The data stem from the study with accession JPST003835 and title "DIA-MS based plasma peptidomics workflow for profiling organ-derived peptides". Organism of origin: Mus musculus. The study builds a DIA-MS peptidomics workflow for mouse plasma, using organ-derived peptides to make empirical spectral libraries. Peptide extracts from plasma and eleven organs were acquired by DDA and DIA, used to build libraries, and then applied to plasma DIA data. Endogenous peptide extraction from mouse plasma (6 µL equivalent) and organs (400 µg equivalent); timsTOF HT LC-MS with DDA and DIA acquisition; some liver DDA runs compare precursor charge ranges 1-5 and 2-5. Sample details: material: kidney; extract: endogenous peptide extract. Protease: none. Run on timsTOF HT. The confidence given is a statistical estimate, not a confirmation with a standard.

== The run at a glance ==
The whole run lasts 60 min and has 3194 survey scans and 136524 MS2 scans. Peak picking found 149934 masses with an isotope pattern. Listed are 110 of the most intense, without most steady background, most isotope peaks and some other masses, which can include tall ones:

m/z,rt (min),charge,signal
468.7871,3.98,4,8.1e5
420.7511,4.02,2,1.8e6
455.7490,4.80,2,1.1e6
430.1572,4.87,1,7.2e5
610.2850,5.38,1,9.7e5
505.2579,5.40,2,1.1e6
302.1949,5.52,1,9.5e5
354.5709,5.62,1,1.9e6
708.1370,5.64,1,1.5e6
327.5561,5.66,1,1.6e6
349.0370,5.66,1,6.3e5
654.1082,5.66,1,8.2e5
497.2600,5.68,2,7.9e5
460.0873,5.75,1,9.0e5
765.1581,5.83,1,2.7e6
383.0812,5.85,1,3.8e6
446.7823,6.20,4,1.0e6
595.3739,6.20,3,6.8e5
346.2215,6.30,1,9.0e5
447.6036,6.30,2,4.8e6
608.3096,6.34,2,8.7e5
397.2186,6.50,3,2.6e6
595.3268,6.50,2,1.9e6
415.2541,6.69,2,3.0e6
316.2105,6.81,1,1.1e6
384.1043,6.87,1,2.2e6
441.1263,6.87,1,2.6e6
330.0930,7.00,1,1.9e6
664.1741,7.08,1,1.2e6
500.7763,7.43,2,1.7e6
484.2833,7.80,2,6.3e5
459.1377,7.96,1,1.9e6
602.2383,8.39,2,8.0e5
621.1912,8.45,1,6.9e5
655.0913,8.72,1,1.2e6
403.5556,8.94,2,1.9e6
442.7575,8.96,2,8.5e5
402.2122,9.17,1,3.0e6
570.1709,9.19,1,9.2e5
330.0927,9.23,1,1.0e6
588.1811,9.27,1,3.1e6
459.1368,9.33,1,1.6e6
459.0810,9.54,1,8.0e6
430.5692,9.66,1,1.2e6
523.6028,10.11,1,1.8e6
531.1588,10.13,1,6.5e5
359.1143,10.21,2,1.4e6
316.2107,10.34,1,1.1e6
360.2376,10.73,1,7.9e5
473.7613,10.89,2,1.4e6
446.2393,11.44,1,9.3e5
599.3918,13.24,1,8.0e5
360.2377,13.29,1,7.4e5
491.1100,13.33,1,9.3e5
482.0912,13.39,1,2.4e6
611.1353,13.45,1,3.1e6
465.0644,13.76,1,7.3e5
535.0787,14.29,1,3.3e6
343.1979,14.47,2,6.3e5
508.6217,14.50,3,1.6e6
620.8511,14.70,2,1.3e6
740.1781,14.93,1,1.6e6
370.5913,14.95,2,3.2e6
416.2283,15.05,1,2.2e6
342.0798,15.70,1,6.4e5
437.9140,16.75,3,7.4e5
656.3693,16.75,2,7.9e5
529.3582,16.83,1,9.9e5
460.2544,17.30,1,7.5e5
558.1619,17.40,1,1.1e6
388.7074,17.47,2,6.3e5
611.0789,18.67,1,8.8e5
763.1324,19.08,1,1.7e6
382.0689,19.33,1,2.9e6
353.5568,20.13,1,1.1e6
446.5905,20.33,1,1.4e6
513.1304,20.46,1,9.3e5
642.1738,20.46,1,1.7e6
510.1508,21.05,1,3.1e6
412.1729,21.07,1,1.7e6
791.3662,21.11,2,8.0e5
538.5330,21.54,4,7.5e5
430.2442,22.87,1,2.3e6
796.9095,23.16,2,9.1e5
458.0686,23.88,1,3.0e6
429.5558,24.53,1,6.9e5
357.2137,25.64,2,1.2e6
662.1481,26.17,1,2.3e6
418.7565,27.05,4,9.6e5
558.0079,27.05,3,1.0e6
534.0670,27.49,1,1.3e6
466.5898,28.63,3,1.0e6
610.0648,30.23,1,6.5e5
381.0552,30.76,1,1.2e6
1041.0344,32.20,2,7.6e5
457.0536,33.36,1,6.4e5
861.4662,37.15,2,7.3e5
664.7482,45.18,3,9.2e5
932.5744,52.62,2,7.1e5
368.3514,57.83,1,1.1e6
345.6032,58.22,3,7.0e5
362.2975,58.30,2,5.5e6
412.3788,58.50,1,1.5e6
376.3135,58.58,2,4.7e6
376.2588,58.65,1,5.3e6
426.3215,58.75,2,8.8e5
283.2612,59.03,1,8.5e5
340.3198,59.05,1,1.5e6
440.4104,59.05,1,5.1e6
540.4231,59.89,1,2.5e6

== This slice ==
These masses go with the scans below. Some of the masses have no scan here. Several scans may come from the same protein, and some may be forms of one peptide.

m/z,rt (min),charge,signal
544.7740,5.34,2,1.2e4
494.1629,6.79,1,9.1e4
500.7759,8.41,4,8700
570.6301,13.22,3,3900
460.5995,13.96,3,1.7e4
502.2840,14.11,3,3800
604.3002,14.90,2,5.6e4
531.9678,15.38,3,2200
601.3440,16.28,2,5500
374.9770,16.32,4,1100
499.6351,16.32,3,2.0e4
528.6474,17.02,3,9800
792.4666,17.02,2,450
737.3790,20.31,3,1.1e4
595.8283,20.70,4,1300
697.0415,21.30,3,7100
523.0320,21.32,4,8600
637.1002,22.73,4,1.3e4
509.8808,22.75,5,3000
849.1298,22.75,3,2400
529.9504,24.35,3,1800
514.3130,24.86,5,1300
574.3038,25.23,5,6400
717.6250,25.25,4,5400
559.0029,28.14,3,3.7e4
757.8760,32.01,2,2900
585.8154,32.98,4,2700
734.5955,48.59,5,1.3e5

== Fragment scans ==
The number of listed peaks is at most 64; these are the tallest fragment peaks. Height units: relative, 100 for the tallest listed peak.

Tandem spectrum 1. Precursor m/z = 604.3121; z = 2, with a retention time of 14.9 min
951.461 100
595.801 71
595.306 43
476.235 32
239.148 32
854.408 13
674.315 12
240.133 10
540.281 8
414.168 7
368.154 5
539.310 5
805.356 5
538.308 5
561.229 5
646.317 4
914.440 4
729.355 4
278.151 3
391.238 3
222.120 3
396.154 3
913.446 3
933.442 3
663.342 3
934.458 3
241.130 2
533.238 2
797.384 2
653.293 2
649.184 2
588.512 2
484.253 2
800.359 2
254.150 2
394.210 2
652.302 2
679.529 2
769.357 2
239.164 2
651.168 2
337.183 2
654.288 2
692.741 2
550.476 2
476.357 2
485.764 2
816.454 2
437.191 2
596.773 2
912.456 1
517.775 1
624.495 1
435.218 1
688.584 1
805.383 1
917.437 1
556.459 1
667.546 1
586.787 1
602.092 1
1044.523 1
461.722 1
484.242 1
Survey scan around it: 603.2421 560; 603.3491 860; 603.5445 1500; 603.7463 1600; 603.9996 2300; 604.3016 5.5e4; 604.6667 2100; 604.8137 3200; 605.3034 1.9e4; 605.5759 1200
Shortlist:
1. QKPGGSDFLMK, confident, 99%
From: Alpha-endosulfine (Ensa, P60840)
Explained peaks:
278.151: y2
391.238: y3
538.308: y4
797.384: y7
854.408: y8
951.461: y9
476.235: y9++
540.281: y10++
933.442: y9-H2O
239.148: b2-H2O
240.133: b2-NH3
337.183: b3-NH3
394.210: b4-NH3
652.302: b7-H2O
653.293: b7-NH3
800.359: b8-NH3
912.456: b9-H2O
913.446: b9-NH3
595.306: p-H2O++
595.801: p-NH3++
561.229: internal-PGGSDF

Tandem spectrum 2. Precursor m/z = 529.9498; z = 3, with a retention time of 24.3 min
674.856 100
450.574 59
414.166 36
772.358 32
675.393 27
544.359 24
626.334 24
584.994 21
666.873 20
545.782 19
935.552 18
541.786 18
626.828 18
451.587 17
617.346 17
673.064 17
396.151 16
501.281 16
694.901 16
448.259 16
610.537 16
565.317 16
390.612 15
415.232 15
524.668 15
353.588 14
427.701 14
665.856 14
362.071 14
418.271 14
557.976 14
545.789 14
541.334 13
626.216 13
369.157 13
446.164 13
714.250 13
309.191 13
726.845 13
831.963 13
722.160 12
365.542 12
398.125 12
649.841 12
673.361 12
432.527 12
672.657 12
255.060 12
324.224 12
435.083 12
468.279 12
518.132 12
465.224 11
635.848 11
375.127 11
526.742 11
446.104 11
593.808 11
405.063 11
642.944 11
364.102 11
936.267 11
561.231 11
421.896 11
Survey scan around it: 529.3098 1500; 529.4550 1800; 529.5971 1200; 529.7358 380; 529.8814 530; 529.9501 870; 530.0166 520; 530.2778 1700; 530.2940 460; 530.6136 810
Shortlist:
1. (-17.03)-QKPGGSDFLMKRLQ, probable, 90%
From: Alpha-endosulfine (Ensa, P60840)
Explained peaks:
544.359: y4
675.393: y5
935.552: y7
468.279: y7++
626.334: y11++
674.856: y12++
665.856: y12-H2O++
309.191: a3
561.231: internal-PGGSDF

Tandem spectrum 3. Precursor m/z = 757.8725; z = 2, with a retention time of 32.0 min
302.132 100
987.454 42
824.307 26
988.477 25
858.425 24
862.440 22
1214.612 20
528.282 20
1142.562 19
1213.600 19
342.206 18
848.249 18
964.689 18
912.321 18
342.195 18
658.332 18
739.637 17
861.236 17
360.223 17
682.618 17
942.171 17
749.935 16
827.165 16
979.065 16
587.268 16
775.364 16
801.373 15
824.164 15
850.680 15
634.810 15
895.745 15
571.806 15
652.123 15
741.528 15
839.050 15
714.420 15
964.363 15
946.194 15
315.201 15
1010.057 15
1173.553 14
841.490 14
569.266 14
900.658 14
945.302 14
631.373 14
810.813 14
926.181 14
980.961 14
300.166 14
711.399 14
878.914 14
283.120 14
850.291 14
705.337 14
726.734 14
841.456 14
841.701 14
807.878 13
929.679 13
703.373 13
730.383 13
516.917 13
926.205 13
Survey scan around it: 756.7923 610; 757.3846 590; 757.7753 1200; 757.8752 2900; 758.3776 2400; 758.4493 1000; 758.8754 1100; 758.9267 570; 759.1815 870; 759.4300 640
Shortlist:
1. DILWEEVKEAPAD, probable, 90%
From: Appetite-regulating hormone (Ghrl, Q9EQX0)
Explained peaks:
302.132: y3
858.425: y8
987.454: y9
1173.553: y10
587.268: y10++
342.206: b3
528.282: b4
1142.562: b9
1213.600: b10
634.810: y11-H2O++
1214.612: b10 iso1

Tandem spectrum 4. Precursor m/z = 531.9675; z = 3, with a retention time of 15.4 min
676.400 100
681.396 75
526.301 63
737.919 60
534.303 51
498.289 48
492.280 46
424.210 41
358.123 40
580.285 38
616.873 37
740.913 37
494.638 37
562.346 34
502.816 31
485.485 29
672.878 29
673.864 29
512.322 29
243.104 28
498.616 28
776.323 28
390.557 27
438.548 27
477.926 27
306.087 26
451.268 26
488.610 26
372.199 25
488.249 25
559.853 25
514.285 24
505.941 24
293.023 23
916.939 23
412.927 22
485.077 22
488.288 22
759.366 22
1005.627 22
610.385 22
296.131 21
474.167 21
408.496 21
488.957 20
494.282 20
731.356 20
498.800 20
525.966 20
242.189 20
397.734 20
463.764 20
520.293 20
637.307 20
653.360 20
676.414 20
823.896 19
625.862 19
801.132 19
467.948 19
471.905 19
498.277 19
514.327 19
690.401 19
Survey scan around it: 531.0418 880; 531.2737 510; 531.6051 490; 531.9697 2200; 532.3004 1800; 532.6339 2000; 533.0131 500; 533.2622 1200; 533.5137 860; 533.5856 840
Shortlist:
1. (+42.01)-AEDIKTKIKNYKT, confident, 99%
From: Cytochrome c oxidase subunit 6B1 (Cox6b1, P56391)
Explained peaks:
653.360: y5
498.289: y8++
562.346: y9++
412.927: y10+++
676.400: y11++
451.268: y11+++
740.913: y12++
494.282: y12+++
358.123: b3
673.864: b11++
737.919: b12++
610.385: y10-NH3++
525.966: p-H2O+++
526.301: p-NH3+++
534.303: internal-KNYK

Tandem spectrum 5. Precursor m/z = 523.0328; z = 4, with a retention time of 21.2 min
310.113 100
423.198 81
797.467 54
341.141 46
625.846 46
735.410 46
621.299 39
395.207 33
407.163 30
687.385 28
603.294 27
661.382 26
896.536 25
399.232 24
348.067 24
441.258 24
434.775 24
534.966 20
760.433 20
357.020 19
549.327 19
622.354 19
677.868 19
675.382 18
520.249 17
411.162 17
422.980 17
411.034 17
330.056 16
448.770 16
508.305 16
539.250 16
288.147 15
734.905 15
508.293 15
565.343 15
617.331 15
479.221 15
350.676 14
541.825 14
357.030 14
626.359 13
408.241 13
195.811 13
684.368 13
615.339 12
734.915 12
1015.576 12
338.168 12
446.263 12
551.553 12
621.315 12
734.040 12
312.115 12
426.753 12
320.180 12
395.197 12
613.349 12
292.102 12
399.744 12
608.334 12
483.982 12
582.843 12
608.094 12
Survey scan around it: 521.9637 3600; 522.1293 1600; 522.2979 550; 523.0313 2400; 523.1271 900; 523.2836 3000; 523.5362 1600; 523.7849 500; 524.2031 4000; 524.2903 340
Shortlist:
1. GDHIPTPQDLPQRKSSLVT, probable, 90%
From: Alpha-endosulfine (Ensa, P60840)
Explained peaks:
1015.576: y9
508.293: y9++
622.354: y11++
734.905: y13++
310.113: b3
423.198: b4
520.249: b5
621.299: b6
613.349: y11-H2O++
677.868: y12-NH3++
292.102: b3-H2O
603.294: b6-H2O
350.676: b7-H2O++
341.141: internal-PQD

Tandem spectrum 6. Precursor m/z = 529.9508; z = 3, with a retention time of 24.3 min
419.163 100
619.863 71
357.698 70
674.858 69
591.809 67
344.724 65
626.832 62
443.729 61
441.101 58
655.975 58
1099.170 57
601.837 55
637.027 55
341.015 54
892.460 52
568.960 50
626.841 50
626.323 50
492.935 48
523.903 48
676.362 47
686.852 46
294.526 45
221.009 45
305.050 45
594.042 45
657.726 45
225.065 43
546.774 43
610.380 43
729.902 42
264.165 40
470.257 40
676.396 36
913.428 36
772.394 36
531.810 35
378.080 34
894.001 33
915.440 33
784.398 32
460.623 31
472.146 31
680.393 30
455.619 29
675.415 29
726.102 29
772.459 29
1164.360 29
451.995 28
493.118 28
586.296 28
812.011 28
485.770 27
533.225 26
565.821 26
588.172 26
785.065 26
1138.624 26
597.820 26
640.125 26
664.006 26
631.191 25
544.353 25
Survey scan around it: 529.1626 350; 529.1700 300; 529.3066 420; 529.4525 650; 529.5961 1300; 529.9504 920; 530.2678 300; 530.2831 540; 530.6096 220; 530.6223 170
Same precursor as scan 2 and at about the same time. The peaks in common include scan 2's y4, y11++ and y12++.
Shortlist:
1. (-17.03)-QKPGGSDFLMKRLQ, probable, 90%
From: Alpha-endosulfine (Ensa, P60840)
Explained peaks:
544.353: y4
597.820: y10++
626.323: y11++
674.858: y12++
492.935: y13+++
913.428: b9
264.165: y4-NH3++
729.902: y13-H2O++

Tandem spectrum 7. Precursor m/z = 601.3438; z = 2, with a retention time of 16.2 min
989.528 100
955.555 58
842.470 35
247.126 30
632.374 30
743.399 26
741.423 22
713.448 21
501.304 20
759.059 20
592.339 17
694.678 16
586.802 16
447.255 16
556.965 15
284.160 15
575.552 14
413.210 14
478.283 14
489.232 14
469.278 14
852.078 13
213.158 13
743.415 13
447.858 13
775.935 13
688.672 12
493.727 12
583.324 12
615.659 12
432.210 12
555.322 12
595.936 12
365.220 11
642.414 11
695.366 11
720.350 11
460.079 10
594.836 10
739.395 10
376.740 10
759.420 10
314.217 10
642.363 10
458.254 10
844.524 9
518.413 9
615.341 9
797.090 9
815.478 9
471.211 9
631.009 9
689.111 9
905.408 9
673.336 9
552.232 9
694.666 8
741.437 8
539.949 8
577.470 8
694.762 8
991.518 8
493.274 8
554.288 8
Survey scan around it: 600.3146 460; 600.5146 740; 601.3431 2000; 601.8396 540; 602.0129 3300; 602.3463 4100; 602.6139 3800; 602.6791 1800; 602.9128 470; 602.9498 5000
Shortlist:
1. LVTSKLAGGQVE, probable, 90%
From: Alpha-endosulfine (Ensa, P60840)
Explained peaks:
247.126: y2
432.210: y4
489.232: y5
989.528: y10
213.158: b2
642.414: b6
713.448: b7
955.555: b10
478.283: b10++
471.211: y5-H2O
376.740: b8-H2O++
469.278: b10-H2O++
592.339: p-H2O++

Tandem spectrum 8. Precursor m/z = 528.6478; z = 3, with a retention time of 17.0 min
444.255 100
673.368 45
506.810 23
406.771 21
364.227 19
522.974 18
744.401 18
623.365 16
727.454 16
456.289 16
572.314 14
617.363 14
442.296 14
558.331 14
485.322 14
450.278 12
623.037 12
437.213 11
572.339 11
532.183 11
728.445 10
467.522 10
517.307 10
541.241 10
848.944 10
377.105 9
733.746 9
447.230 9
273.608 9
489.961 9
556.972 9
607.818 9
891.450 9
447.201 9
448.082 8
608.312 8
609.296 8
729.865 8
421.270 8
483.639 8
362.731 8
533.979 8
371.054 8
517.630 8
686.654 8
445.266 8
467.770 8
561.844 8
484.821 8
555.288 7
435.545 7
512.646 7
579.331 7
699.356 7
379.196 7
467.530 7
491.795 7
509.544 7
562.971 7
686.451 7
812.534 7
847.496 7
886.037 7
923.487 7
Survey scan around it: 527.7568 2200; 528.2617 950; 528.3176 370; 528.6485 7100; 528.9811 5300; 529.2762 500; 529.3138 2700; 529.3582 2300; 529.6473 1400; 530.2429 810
Shortlist:
1. SKRLLELATQPART, probable, 90%
From: Transmembrane protein 192 (Tmem192, Q9CXT7)
Explained peaks:
444.255: y4
572.314: y5
673.368: y6
744.401: y7
485.322: b4
727.454: b6
364.227: b6++
456.289: b8++
506.810: b9++
555.288: y5-NH3
561.844: b10-H2O++
522.974: p-NH3+++

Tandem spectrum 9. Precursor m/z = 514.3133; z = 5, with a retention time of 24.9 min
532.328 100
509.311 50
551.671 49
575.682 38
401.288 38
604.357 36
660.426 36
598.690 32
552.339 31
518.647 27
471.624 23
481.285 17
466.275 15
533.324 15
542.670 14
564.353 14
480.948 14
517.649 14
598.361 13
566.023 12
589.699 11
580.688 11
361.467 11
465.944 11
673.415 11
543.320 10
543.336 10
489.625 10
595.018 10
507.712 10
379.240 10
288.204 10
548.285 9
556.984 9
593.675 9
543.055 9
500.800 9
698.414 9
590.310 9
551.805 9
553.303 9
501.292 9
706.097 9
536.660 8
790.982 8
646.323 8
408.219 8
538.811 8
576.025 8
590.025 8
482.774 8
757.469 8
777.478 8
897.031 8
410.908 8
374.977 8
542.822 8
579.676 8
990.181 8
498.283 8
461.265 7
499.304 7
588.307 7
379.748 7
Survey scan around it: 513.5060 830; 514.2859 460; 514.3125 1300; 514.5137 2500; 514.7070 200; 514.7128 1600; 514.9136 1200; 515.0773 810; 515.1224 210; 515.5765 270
Shortlist:
1. RQMIRNFRKPLIVASPKMLLR, confident, 99%
From: 2-oxoadipate dehydrogenase complex component E1 (Dhtkd1, A2ATU0)
Explained peaks:
288.204: y2
401.288: y3
532.328: y4
660.426: y5
757.469: y6
379.240: y6++
564.353: y10++
551.805: b8++
410.908: b9+++
480.948: b11+++
777.478: b12++
518.647: b12+++
551.671: b13+++
604.357: b15+++
499.304: y9-NH3++
897.031: b15-H2O++
481.285: b11+++ iso1

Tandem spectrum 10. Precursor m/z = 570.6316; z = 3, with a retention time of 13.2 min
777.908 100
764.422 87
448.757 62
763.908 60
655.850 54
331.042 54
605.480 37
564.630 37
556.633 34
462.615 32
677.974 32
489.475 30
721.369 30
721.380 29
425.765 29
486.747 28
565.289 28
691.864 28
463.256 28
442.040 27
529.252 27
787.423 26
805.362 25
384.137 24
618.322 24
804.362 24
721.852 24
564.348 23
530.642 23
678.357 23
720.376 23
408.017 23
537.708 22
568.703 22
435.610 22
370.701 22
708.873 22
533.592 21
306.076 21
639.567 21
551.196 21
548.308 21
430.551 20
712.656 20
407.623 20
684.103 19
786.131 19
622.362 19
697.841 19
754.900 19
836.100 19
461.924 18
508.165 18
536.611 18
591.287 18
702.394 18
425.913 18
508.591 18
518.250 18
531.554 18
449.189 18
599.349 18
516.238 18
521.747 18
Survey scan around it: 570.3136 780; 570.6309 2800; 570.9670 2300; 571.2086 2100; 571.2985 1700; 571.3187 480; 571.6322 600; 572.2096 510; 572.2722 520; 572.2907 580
Shortlist:
1. (+42.01)-AKGRVADRSPTEMLH, probable, 90%
From: Transmembrane protein 41B (Tmem41b, Q8K1A5)
Explained peaks:
529.252: y4
370.701: b7++
448.757: b8++
655.850: b12++
721.369: b13++
777.908: b14++
697.841: y12-NH3++
564.630: p-H2O+++

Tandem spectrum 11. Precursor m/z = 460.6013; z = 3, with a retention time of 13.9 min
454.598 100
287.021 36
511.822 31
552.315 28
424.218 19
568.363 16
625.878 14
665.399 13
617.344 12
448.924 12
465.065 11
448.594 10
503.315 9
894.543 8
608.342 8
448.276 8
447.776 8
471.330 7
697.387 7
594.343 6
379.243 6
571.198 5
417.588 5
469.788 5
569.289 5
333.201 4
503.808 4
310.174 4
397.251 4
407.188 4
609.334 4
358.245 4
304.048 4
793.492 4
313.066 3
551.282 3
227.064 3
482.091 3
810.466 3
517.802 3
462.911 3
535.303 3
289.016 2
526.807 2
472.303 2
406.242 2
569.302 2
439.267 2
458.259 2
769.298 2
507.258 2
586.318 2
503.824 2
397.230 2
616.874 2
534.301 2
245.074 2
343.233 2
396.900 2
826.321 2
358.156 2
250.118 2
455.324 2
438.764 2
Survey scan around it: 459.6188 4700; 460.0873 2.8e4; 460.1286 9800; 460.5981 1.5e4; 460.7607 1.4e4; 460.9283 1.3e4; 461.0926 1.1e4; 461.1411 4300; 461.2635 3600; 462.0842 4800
Shortlist:
1. EDIKTKIKNYK, confident, 99%
From: Cytochrome c oxidase subunit 6B1 (Cox6b1, P56391)
Explained peaks:
310.174: y2
424.218: y3
552.315: y4
665.399: y5
333.201: y5++
793.492: y6
397.251: y6++
894.543: y7
447.776: y7++
511.822: y8++
568.363: y9++
379.243: y9+++
625.878: y10++
417.588: y10+++
245.074: b2
358.156: b3
617.344: b10++
407.188: y3-NH3
534.301: y4-H2O
438.764: y7-H2O++
439.267: y7-NH3++
503.315: y8-NH3++
616.874: y10-H2O++
227.064: b2-H2O
569.289: b5-H2O
697.387: b6-H2O
810.466: b7-H2O
469.788: b8-H2O++
526.807: b9-H2O++
608.342: b10-H2O++
454.598: p-H2O+++
343.233: internal-IKT
358.245: internal-KTK
458.259: internal-DIKT
471.330: internal-IKTK
448.276: y7++ iso1

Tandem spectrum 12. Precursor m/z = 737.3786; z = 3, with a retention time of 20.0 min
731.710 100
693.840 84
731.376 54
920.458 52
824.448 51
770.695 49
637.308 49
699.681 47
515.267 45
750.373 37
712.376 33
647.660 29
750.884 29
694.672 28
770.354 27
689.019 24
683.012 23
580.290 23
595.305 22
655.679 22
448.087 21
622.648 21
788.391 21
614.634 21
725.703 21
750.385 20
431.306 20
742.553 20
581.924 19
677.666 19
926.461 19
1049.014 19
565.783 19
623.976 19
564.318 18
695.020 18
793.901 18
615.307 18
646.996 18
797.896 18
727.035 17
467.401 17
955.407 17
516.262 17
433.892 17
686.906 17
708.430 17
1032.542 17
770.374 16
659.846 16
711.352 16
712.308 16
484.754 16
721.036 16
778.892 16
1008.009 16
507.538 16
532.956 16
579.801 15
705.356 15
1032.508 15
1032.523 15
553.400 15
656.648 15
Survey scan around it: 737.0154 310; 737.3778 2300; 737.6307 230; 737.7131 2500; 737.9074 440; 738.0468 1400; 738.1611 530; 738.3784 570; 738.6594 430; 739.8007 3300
Shortlist:
1. IGTVHQQQHEDILSKTFTQ, confident, 99%
From: 2-oxoadipate dehydrogenase complex component E1 (Dhtkd1, A2ATU0)
Explained peaks:
824.448: y7
659.846: y11++
920.458: y15++
646.996: y16+++
1049.014: y18++
699.681: y18+++
515.267: b9++
637.308: b11++
693.840: b12++
750.385: b13++
793.901: b14++
1032.523: b18++
778.892: y13-H2O++
731.376: p-H2O+++
731.710: p-NH3+++
750.884: b13++ iso1

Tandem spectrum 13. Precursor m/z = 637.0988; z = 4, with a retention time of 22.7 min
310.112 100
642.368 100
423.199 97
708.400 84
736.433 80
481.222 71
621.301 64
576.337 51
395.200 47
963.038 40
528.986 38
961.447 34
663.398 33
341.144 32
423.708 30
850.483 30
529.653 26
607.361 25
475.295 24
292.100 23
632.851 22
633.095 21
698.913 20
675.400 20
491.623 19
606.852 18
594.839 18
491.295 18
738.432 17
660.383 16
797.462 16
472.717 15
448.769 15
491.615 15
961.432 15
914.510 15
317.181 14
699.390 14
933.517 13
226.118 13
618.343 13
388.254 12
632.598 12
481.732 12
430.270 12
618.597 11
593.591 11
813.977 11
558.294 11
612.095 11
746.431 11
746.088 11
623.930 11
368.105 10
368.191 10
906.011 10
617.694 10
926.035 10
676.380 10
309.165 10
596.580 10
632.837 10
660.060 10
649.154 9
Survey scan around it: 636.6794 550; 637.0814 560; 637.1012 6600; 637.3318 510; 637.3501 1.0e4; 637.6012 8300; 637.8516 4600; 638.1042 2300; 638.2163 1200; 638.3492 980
Against scan 5, the neutral mass is about 456.26 Da heavier. Shared peaks include scan 5's b3, b4 and b6. Moved by the same mass, divided by the ion's charge: that scan's y9++ to 736.433 (y14++ here), y11++ to 850.483 (y16++ here), y13++ to 963.038 (y18++ here).
Shortlist:
1. GDHIPTPQDLPQRKSSLVTSKLAG, probable, 90%
From: Alpha-endosulfine (Ensa, P60840)
Explained peaks:
388.254: y4
475.295: y5
576.337: y6
675.400: y7
736.433: y14++
491.295: y14+++
528.986: y15+++
850.483: y16++
914.510: y17++
963.038: y18++
642.368: y18+++
708.400: y20+++
746.088: y21+++
310.112: b3
423.199: b4
621.301: b6
423.708: b8++
961.432: b9
481.222: b9++
906.011: y17-NH3++
292.100: b3-H2O
472.717: b9-NH3++
395.200: a4
632.598: p-H2O++++
632.837: p-NH3++++
226.118: internal-PQ
317.181: internal-TSK
341.144: internal-PQD
632.851: p-H2O++++ iso1

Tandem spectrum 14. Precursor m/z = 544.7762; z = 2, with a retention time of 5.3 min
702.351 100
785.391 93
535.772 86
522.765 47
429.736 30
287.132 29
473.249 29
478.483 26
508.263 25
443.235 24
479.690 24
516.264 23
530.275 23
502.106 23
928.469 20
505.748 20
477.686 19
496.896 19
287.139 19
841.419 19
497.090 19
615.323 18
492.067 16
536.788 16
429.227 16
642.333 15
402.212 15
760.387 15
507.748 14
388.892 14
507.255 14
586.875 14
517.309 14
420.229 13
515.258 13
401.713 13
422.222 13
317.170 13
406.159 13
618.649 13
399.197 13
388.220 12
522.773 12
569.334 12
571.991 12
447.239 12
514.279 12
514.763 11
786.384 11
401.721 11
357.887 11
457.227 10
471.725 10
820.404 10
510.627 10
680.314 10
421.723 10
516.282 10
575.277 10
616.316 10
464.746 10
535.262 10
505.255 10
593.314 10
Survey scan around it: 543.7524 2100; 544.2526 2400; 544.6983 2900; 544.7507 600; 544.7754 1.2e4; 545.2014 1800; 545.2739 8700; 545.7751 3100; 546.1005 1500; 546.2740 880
Shortlist:
1. (+42.01)-TSRSTARPNG, confident, 99%
From: Ras-related protein Rab-5B (Rab5b, P61021)
Explained peaks:
287.132: y3
443.235: y4
514.279: y5
615.323: y6
702.351: y7
429.736: y8++
473.249: y9++
575.277: b5
401.713: b7++
507.255: b9++
841.419: y8-NH3
928.469: y9-NH3
785.391: b7-NH3
535.772: p-H2O++

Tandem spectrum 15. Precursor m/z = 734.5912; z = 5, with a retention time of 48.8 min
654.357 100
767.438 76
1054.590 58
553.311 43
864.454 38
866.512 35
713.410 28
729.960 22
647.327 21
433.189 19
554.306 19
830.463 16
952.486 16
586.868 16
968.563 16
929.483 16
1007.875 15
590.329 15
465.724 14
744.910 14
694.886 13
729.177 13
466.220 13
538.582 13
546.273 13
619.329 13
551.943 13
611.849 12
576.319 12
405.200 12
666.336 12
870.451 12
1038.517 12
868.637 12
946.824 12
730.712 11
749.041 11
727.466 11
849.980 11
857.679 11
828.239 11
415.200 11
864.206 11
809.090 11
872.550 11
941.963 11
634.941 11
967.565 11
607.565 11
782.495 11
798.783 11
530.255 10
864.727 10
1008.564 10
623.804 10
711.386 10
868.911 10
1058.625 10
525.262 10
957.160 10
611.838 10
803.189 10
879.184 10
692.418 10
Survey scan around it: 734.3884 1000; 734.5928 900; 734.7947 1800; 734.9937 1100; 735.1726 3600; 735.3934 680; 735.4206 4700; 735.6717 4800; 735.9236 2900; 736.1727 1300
Shortlist: unidentified

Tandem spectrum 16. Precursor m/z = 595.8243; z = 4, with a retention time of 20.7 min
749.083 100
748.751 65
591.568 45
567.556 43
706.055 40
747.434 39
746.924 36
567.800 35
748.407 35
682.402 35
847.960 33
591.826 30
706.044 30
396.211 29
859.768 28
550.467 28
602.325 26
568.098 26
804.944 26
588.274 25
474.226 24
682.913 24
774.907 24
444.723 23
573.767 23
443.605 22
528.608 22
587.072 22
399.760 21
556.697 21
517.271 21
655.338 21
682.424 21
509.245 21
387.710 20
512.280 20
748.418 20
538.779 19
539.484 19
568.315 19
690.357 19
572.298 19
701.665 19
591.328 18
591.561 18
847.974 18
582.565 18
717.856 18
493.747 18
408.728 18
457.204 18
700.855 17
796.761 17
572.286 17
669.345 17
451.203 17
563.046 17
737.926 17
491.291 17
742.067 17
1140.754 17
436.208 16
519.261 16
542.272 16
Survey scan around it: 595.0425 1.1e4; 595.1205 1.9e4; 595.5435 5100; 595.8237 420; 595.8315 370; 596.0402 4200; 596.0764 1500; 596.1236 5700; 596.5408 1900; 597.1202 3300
Shortlist:
1. HKRTYSDEASQLRAAPPRALL, probable, 90%
From: Rab11 family-interacting protein 5 (Rab11fip5, Q8R361)
Explained peaks:
682.402: y13++
746.924: y14++
847.960: y16++
748.418: y20+++
444.723: b7++
509.245: b8++
588.274: b10++
572.286: b15+++
737.926: y14-H2O++
669.345: b5-NH3
436.208: b7-NH3++
591.328: p-H2O++++
591.568: p-NH3++++

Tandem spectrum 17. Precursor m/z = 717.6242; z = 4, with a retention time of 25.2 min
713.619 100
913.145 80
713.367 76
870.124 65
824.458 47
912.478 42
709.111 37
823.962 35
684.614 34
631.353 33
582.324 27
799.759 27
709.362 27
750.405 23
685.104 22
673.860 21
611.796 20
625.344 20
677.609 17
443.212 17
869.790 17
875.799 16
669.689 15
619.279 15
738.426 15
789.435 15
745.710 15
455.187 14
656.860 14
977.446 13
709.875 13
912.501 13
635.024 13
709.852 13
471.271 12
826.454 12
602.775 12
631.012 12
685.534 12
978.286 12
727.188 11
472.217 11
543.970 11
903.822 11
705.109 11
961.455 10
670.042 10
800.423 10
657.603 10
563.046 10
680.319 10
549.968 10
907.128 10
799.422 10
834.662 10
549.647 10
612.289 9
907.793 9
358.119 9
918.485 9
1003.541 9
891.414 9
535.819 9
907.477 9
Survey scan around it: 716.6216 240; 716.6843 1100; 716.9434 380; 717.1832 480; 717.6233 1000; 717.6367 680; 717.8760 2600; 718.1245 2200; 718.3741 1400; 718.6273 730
Relative to scan 4, this peptide measures about 1273.59 Da heavier. Shared peaks include scan 4's b3 and b11++. Shifted by that mass, divided by the ion's charge: scan 4's y11+++ to 875.799 (y22+++ here).
Shortlist:
1. (+42.01)-AEDIKTKIKNYKTAPFDSRFPNQN, confident, 99%
From: Cytochrome c oxidase subunit 6B1 (Cox6b1, P56391)
Explained peaks:
472.217: y4
619.279: y5
977.446: y8
799.759: y20+++
875.799: y22+++
358.119: b3
471.271: b8++
673.860: b11++
823.962: b14++
549.647: b14+++
631.012: b16+++
1003.541: b17++
750.405: b19+++
799.422: b20+++
869.790: b22+++
912.478: b23+++
455.187: y4-NH3
602.775: y10-NH3++
891.414: y15-NH3++
713.367: p-NH3++++
713.619: p-NH3++++ iso1
824.458: b14++ iso1

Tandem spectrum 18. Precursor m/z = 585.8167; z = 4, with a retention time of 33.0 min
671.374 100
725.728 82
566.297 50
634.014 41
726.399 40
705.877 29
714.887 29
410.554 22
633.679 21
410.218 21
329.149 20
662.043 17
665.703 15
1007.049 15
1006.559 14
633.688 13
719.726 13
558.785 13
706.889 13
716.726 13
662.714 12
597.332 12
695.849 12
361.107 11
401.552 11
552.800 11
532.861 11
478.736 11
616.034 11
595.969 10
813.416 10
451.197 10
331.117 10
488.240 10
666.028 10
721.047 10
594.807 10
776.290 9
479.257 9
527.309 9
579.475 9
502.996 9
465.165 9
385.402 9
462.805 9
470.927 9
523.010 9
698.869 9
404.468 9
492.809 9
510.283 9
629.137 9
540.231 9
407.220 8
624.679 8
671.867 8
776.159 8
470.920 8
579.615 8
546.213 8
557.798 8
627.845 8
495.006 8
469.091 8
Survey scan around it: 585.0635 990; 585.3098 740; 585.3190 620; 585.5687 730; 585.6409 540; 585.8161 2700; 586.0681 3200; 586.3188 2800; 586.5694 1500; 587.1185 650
Shortlist:
1. (-17.03)-QLEHRKENLPLSVSRQLYF, confident, 99%
From: Mitochondrial calcium uniporter regulator 1 (Mcur1, Q9CXD6)
Explained peaks:
329.149: y2
726.399: y5
813.416: y6
407.220: y6++
566.297: b9++
410.218: b10+++
671.374: b11++
714.887: b12++
633.679: b16+++
1006.559: b17++
725.728: b18+++
705.877: b12-H2O++
410.554: b10+++ iso1
634.014: b16+++ iso1

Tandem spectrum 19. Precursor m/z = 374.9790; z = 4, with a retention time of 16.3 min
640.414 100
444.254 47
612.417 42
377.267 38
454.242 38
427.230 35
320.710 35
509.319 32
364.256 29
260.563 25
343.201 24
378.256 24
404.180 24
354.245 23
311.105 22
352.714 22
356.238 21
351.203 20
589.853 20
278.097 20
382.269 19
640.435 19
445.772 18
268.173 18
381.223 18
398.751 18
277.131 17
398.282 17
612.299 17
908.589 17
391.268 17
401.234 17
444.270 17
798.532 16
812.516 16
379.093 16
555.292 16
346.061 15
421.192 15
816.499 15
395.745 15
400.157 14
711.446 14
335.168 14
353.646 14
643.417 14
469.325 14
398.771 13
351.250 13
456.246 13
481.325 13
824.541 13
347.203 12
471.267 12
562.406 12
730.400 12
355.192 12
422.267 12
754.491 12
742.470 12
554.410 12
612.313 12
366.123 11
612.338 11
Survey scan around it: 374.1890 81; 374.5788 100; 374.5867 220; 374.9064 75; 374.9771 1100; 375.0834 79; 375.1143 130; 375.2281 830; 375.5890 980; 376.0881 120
Relative to scan 8, this peptide measures about 87.03 Da lighter. Shared peaks include that scan's y4. Moved by the same mass, divided by the ion's charge: that scan's b4 to 398.282 (b3 here), b6 to 640.414 (b5 here), b6++ to 320.710 (b5++ here).
Shortlist:
1. KRLLELATQPART, probable, 90%
From: Transmembrane protein 192 (Tmem192, Q9CXT7)
Explained peaks:
347.203: y3
444.254: y4
398.282: b3
640.414: b5
320.710: b5++
824.541: b7
427.230: y4-NH3
555.292: y5-NH3
268.173: b2-NH3
612.417: a5

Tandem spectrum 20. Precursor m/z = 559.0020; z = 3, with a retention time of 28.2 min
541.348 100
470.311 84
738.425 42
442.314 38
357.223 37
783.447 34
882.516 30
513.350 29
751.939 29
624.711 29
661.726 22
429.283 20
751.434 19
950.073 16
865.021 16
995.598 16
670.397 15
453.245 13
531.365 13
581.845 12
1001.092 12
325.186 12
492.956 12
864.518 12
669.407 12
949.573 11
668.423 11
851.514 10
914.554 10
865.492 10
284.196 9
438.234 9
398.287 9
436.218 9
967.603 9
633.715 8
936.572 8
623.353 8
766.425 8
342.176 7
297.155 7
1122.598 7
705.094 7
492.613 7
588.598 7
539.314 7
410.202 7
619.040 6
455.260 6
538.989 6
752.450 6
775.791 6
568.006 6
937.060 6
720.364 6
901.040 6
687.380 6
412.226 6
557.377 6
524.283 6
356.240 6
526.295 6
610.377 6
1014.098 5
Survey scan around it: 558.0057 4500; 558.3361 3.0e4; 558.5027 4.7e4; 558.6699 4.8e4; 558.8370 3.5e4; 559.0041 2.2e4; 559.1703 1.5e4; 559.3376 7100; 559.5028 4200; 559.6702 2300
Shortlist: unknown

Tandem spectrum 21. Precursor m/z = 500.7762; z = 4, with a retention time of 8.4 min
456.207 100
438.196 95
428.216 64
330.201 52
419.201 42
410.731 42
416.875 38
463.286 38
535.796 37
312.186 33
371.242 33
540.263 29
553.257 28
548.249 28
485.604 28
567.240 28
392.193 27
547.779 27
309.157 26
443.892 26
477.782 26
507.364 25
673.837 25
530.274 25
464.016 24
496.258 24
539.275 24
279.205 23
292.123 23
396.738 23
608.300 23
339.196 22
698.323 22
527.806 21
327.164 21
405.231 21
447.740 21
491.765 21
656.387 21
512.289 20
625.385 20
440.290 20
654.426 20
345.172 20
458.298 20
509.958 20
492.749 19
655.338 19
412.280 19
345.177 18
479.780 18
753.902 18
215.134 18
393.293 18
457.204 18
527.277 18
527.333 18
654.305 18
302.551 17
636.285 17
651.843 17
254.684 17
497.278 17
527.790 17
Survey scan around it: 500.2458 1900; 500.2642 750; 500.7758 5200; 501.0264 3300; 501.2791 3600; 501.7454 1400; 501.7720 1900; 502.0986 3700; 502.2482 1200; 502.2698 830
Shortlist:
1. ESKEPTQKPSPHPVKPLT, possible, 60%
From: Rab11 family-interacting protein 5 (Rab11fip5, Q8R361), if the peptide is right
Explained peaks:
330.201: y3
458.298: y4
654.426: y6
345.177: b3
673.837: b12++
312.186: y3-H2O
440.290: y4-H2O
479.780: y9-NH3++
527.806: y10-H2O++
656.387: y12-NH3++
327.164: b3-H2O
456.207: b4-H2O
553.257: b5-H2O
654.305: b6-H2O
547.779: b10-H2O++
419.201: internal-PSPH

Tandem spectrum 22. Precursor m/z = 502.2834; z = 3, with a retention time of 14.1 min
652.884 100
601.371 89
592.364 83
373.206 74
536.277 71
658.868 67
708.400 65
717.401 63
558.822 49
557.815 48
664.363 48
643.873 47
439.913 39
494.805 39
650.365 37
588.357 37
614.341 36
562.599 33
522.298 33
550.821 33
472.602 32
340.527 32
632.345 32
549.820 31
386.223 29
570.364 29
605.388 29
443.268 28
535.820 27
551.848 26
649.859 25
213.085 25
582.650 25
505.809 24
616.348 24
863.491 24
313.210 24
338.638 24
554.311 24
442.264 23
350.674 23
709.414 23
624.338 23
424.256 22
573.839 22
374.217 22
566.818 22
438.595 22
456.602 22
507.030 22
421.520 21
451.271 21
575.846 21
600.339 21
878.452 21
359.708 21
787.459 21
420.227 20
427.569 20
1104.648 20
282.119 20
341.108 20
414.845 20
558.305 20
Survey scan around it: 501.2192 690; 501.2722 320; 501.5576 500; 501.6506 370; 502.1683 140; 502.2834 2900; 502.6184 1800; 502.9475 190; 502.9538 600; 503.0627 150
Shortlist:
1. AEEAKLKAKYPSLG, confident, 99%
From: Alpha-endosulfine (Ensa, P60840)
Explained peaks:
373.206: y4
664.363: y6
863.491: y8
588.357: y11++
652.884: y12++
717.401: y13++
566.818: b10++
658.868: b12++
643.873: y12-H2O++
708.400: y13-H2O++
624.338: b6-H2O
557.815: b10-H2O++
558.305: b10-NH3++
649.859: b12-H2O++
442.264: internal-EAKL
650.365: b12-H2O++ iso1

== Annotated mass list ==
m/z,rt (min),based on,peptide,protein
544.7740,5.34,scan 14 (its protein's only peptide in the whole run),(+42.01)-TSRSTARPNG,Rab5b (rests on one peptide)
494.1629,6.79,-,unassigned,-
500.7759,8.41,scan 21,ESKEPTQKPSPHPVKPLT (uncertain),"Rab11fip5, if the peptide is right"
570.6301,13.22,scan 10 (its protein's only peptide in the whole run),(+42.01)-AKGRVADRSPTEMLH,Tmem41b (rests on one peptide)
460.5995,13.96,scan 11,EDIKTKIKNYK,Cox6b1
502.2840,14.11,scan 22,AEEAKLKAKYPSLG,Ensa
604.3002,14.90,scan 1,QKPGGSDFLMK,Ensa
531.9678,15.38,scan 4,(+42.01)-AEDIKTKIKNYKT,Cox6b1
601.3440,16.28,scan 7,LVTSKLAGGQVE,Ensa
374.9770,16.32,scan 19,KRLLELATQPART,Tmem192
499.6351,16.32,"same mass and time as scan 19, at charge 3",KRLLELATQPART,Tmem192
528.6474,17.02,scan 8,SKRLLELATQPART,Tmem192
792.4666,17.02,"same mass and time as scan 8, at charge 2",SKRLLELATQPART,Tmem192
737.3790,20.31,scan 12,IGTVHQQQHEDILSKTFTQ,Dhtkd1
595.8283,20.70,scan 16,HKRTYSDEASQLRAAPPRALL,Rab11fip5
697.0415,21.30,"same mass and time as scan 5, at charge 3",GDHIPTPQDLPQRKSSLVT,Ensa
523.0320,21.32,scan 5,GDHIPTPQDLPQRKSSLVT,Ensa
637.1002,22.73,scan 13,GDHIPTPQDLPQRKSSLVTSKLAG,Ensa
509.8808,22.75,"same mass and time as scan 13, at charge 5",GDHIPTPQDLPQRKSSLVTSKLAG,Ensa
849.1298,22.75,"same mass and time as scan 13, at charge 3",GDHIPTPQDLPQRKSSLVTSKLAG,Ensa
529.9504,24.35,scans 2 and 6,(-17.03)-QKPGGSDFLMKRLQ,Ensa
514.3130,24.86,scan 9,RQMIRNFRKPLIVASPKMLLR,Dhtkd1
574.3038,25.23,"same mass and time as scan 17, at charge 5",(+42.01)-AEDIKTKIKNYKTAPFDSRFPNQN,Cox6b1
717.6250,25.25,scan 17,(+42.01)-AEDIKTKIKNYKTAPFDSRFPNQN,Cox6b1
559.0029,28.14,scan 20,unassigned,-
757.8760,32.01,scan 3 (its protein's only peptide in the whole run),DILWEEVKEAPAD,Ghrl (rests on one peptide)
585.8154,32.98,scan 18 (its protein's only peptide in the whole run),(-17.03)-QLEHRKENLPLSVSRQLYF,Mcur1 (rests on one peptide)
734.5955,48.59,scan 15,unassigned,-

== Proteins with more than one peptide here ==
- Scans 1, 2, 5, 6, 7, 13 and 22: 6 peptides of Alpha-endosulfine (Ensa, P60840). These scans cover residues 32-59 and 94-121 of its 121 residues.
- Scans 4, 11 and 17: 3 peptides of Cytochrome c oxidase subunit 6B1 (Cox6b1, P56391). These scans cover residues 2-25 of its 86 residues.
- Scans 8 and 19: 2 peptides of Transmembrane protein 192 (Tmem192, Q9CXT7). These scans cover residues 253-266 of its 266 residues.
- Scans 9 and 12: 2 peptides of 2-oxoadipate dehydrogenase complex component E1 (Dhtkd1, A2ATU0). These scans cover residues 752-772 and 903-921 of its 921 residues.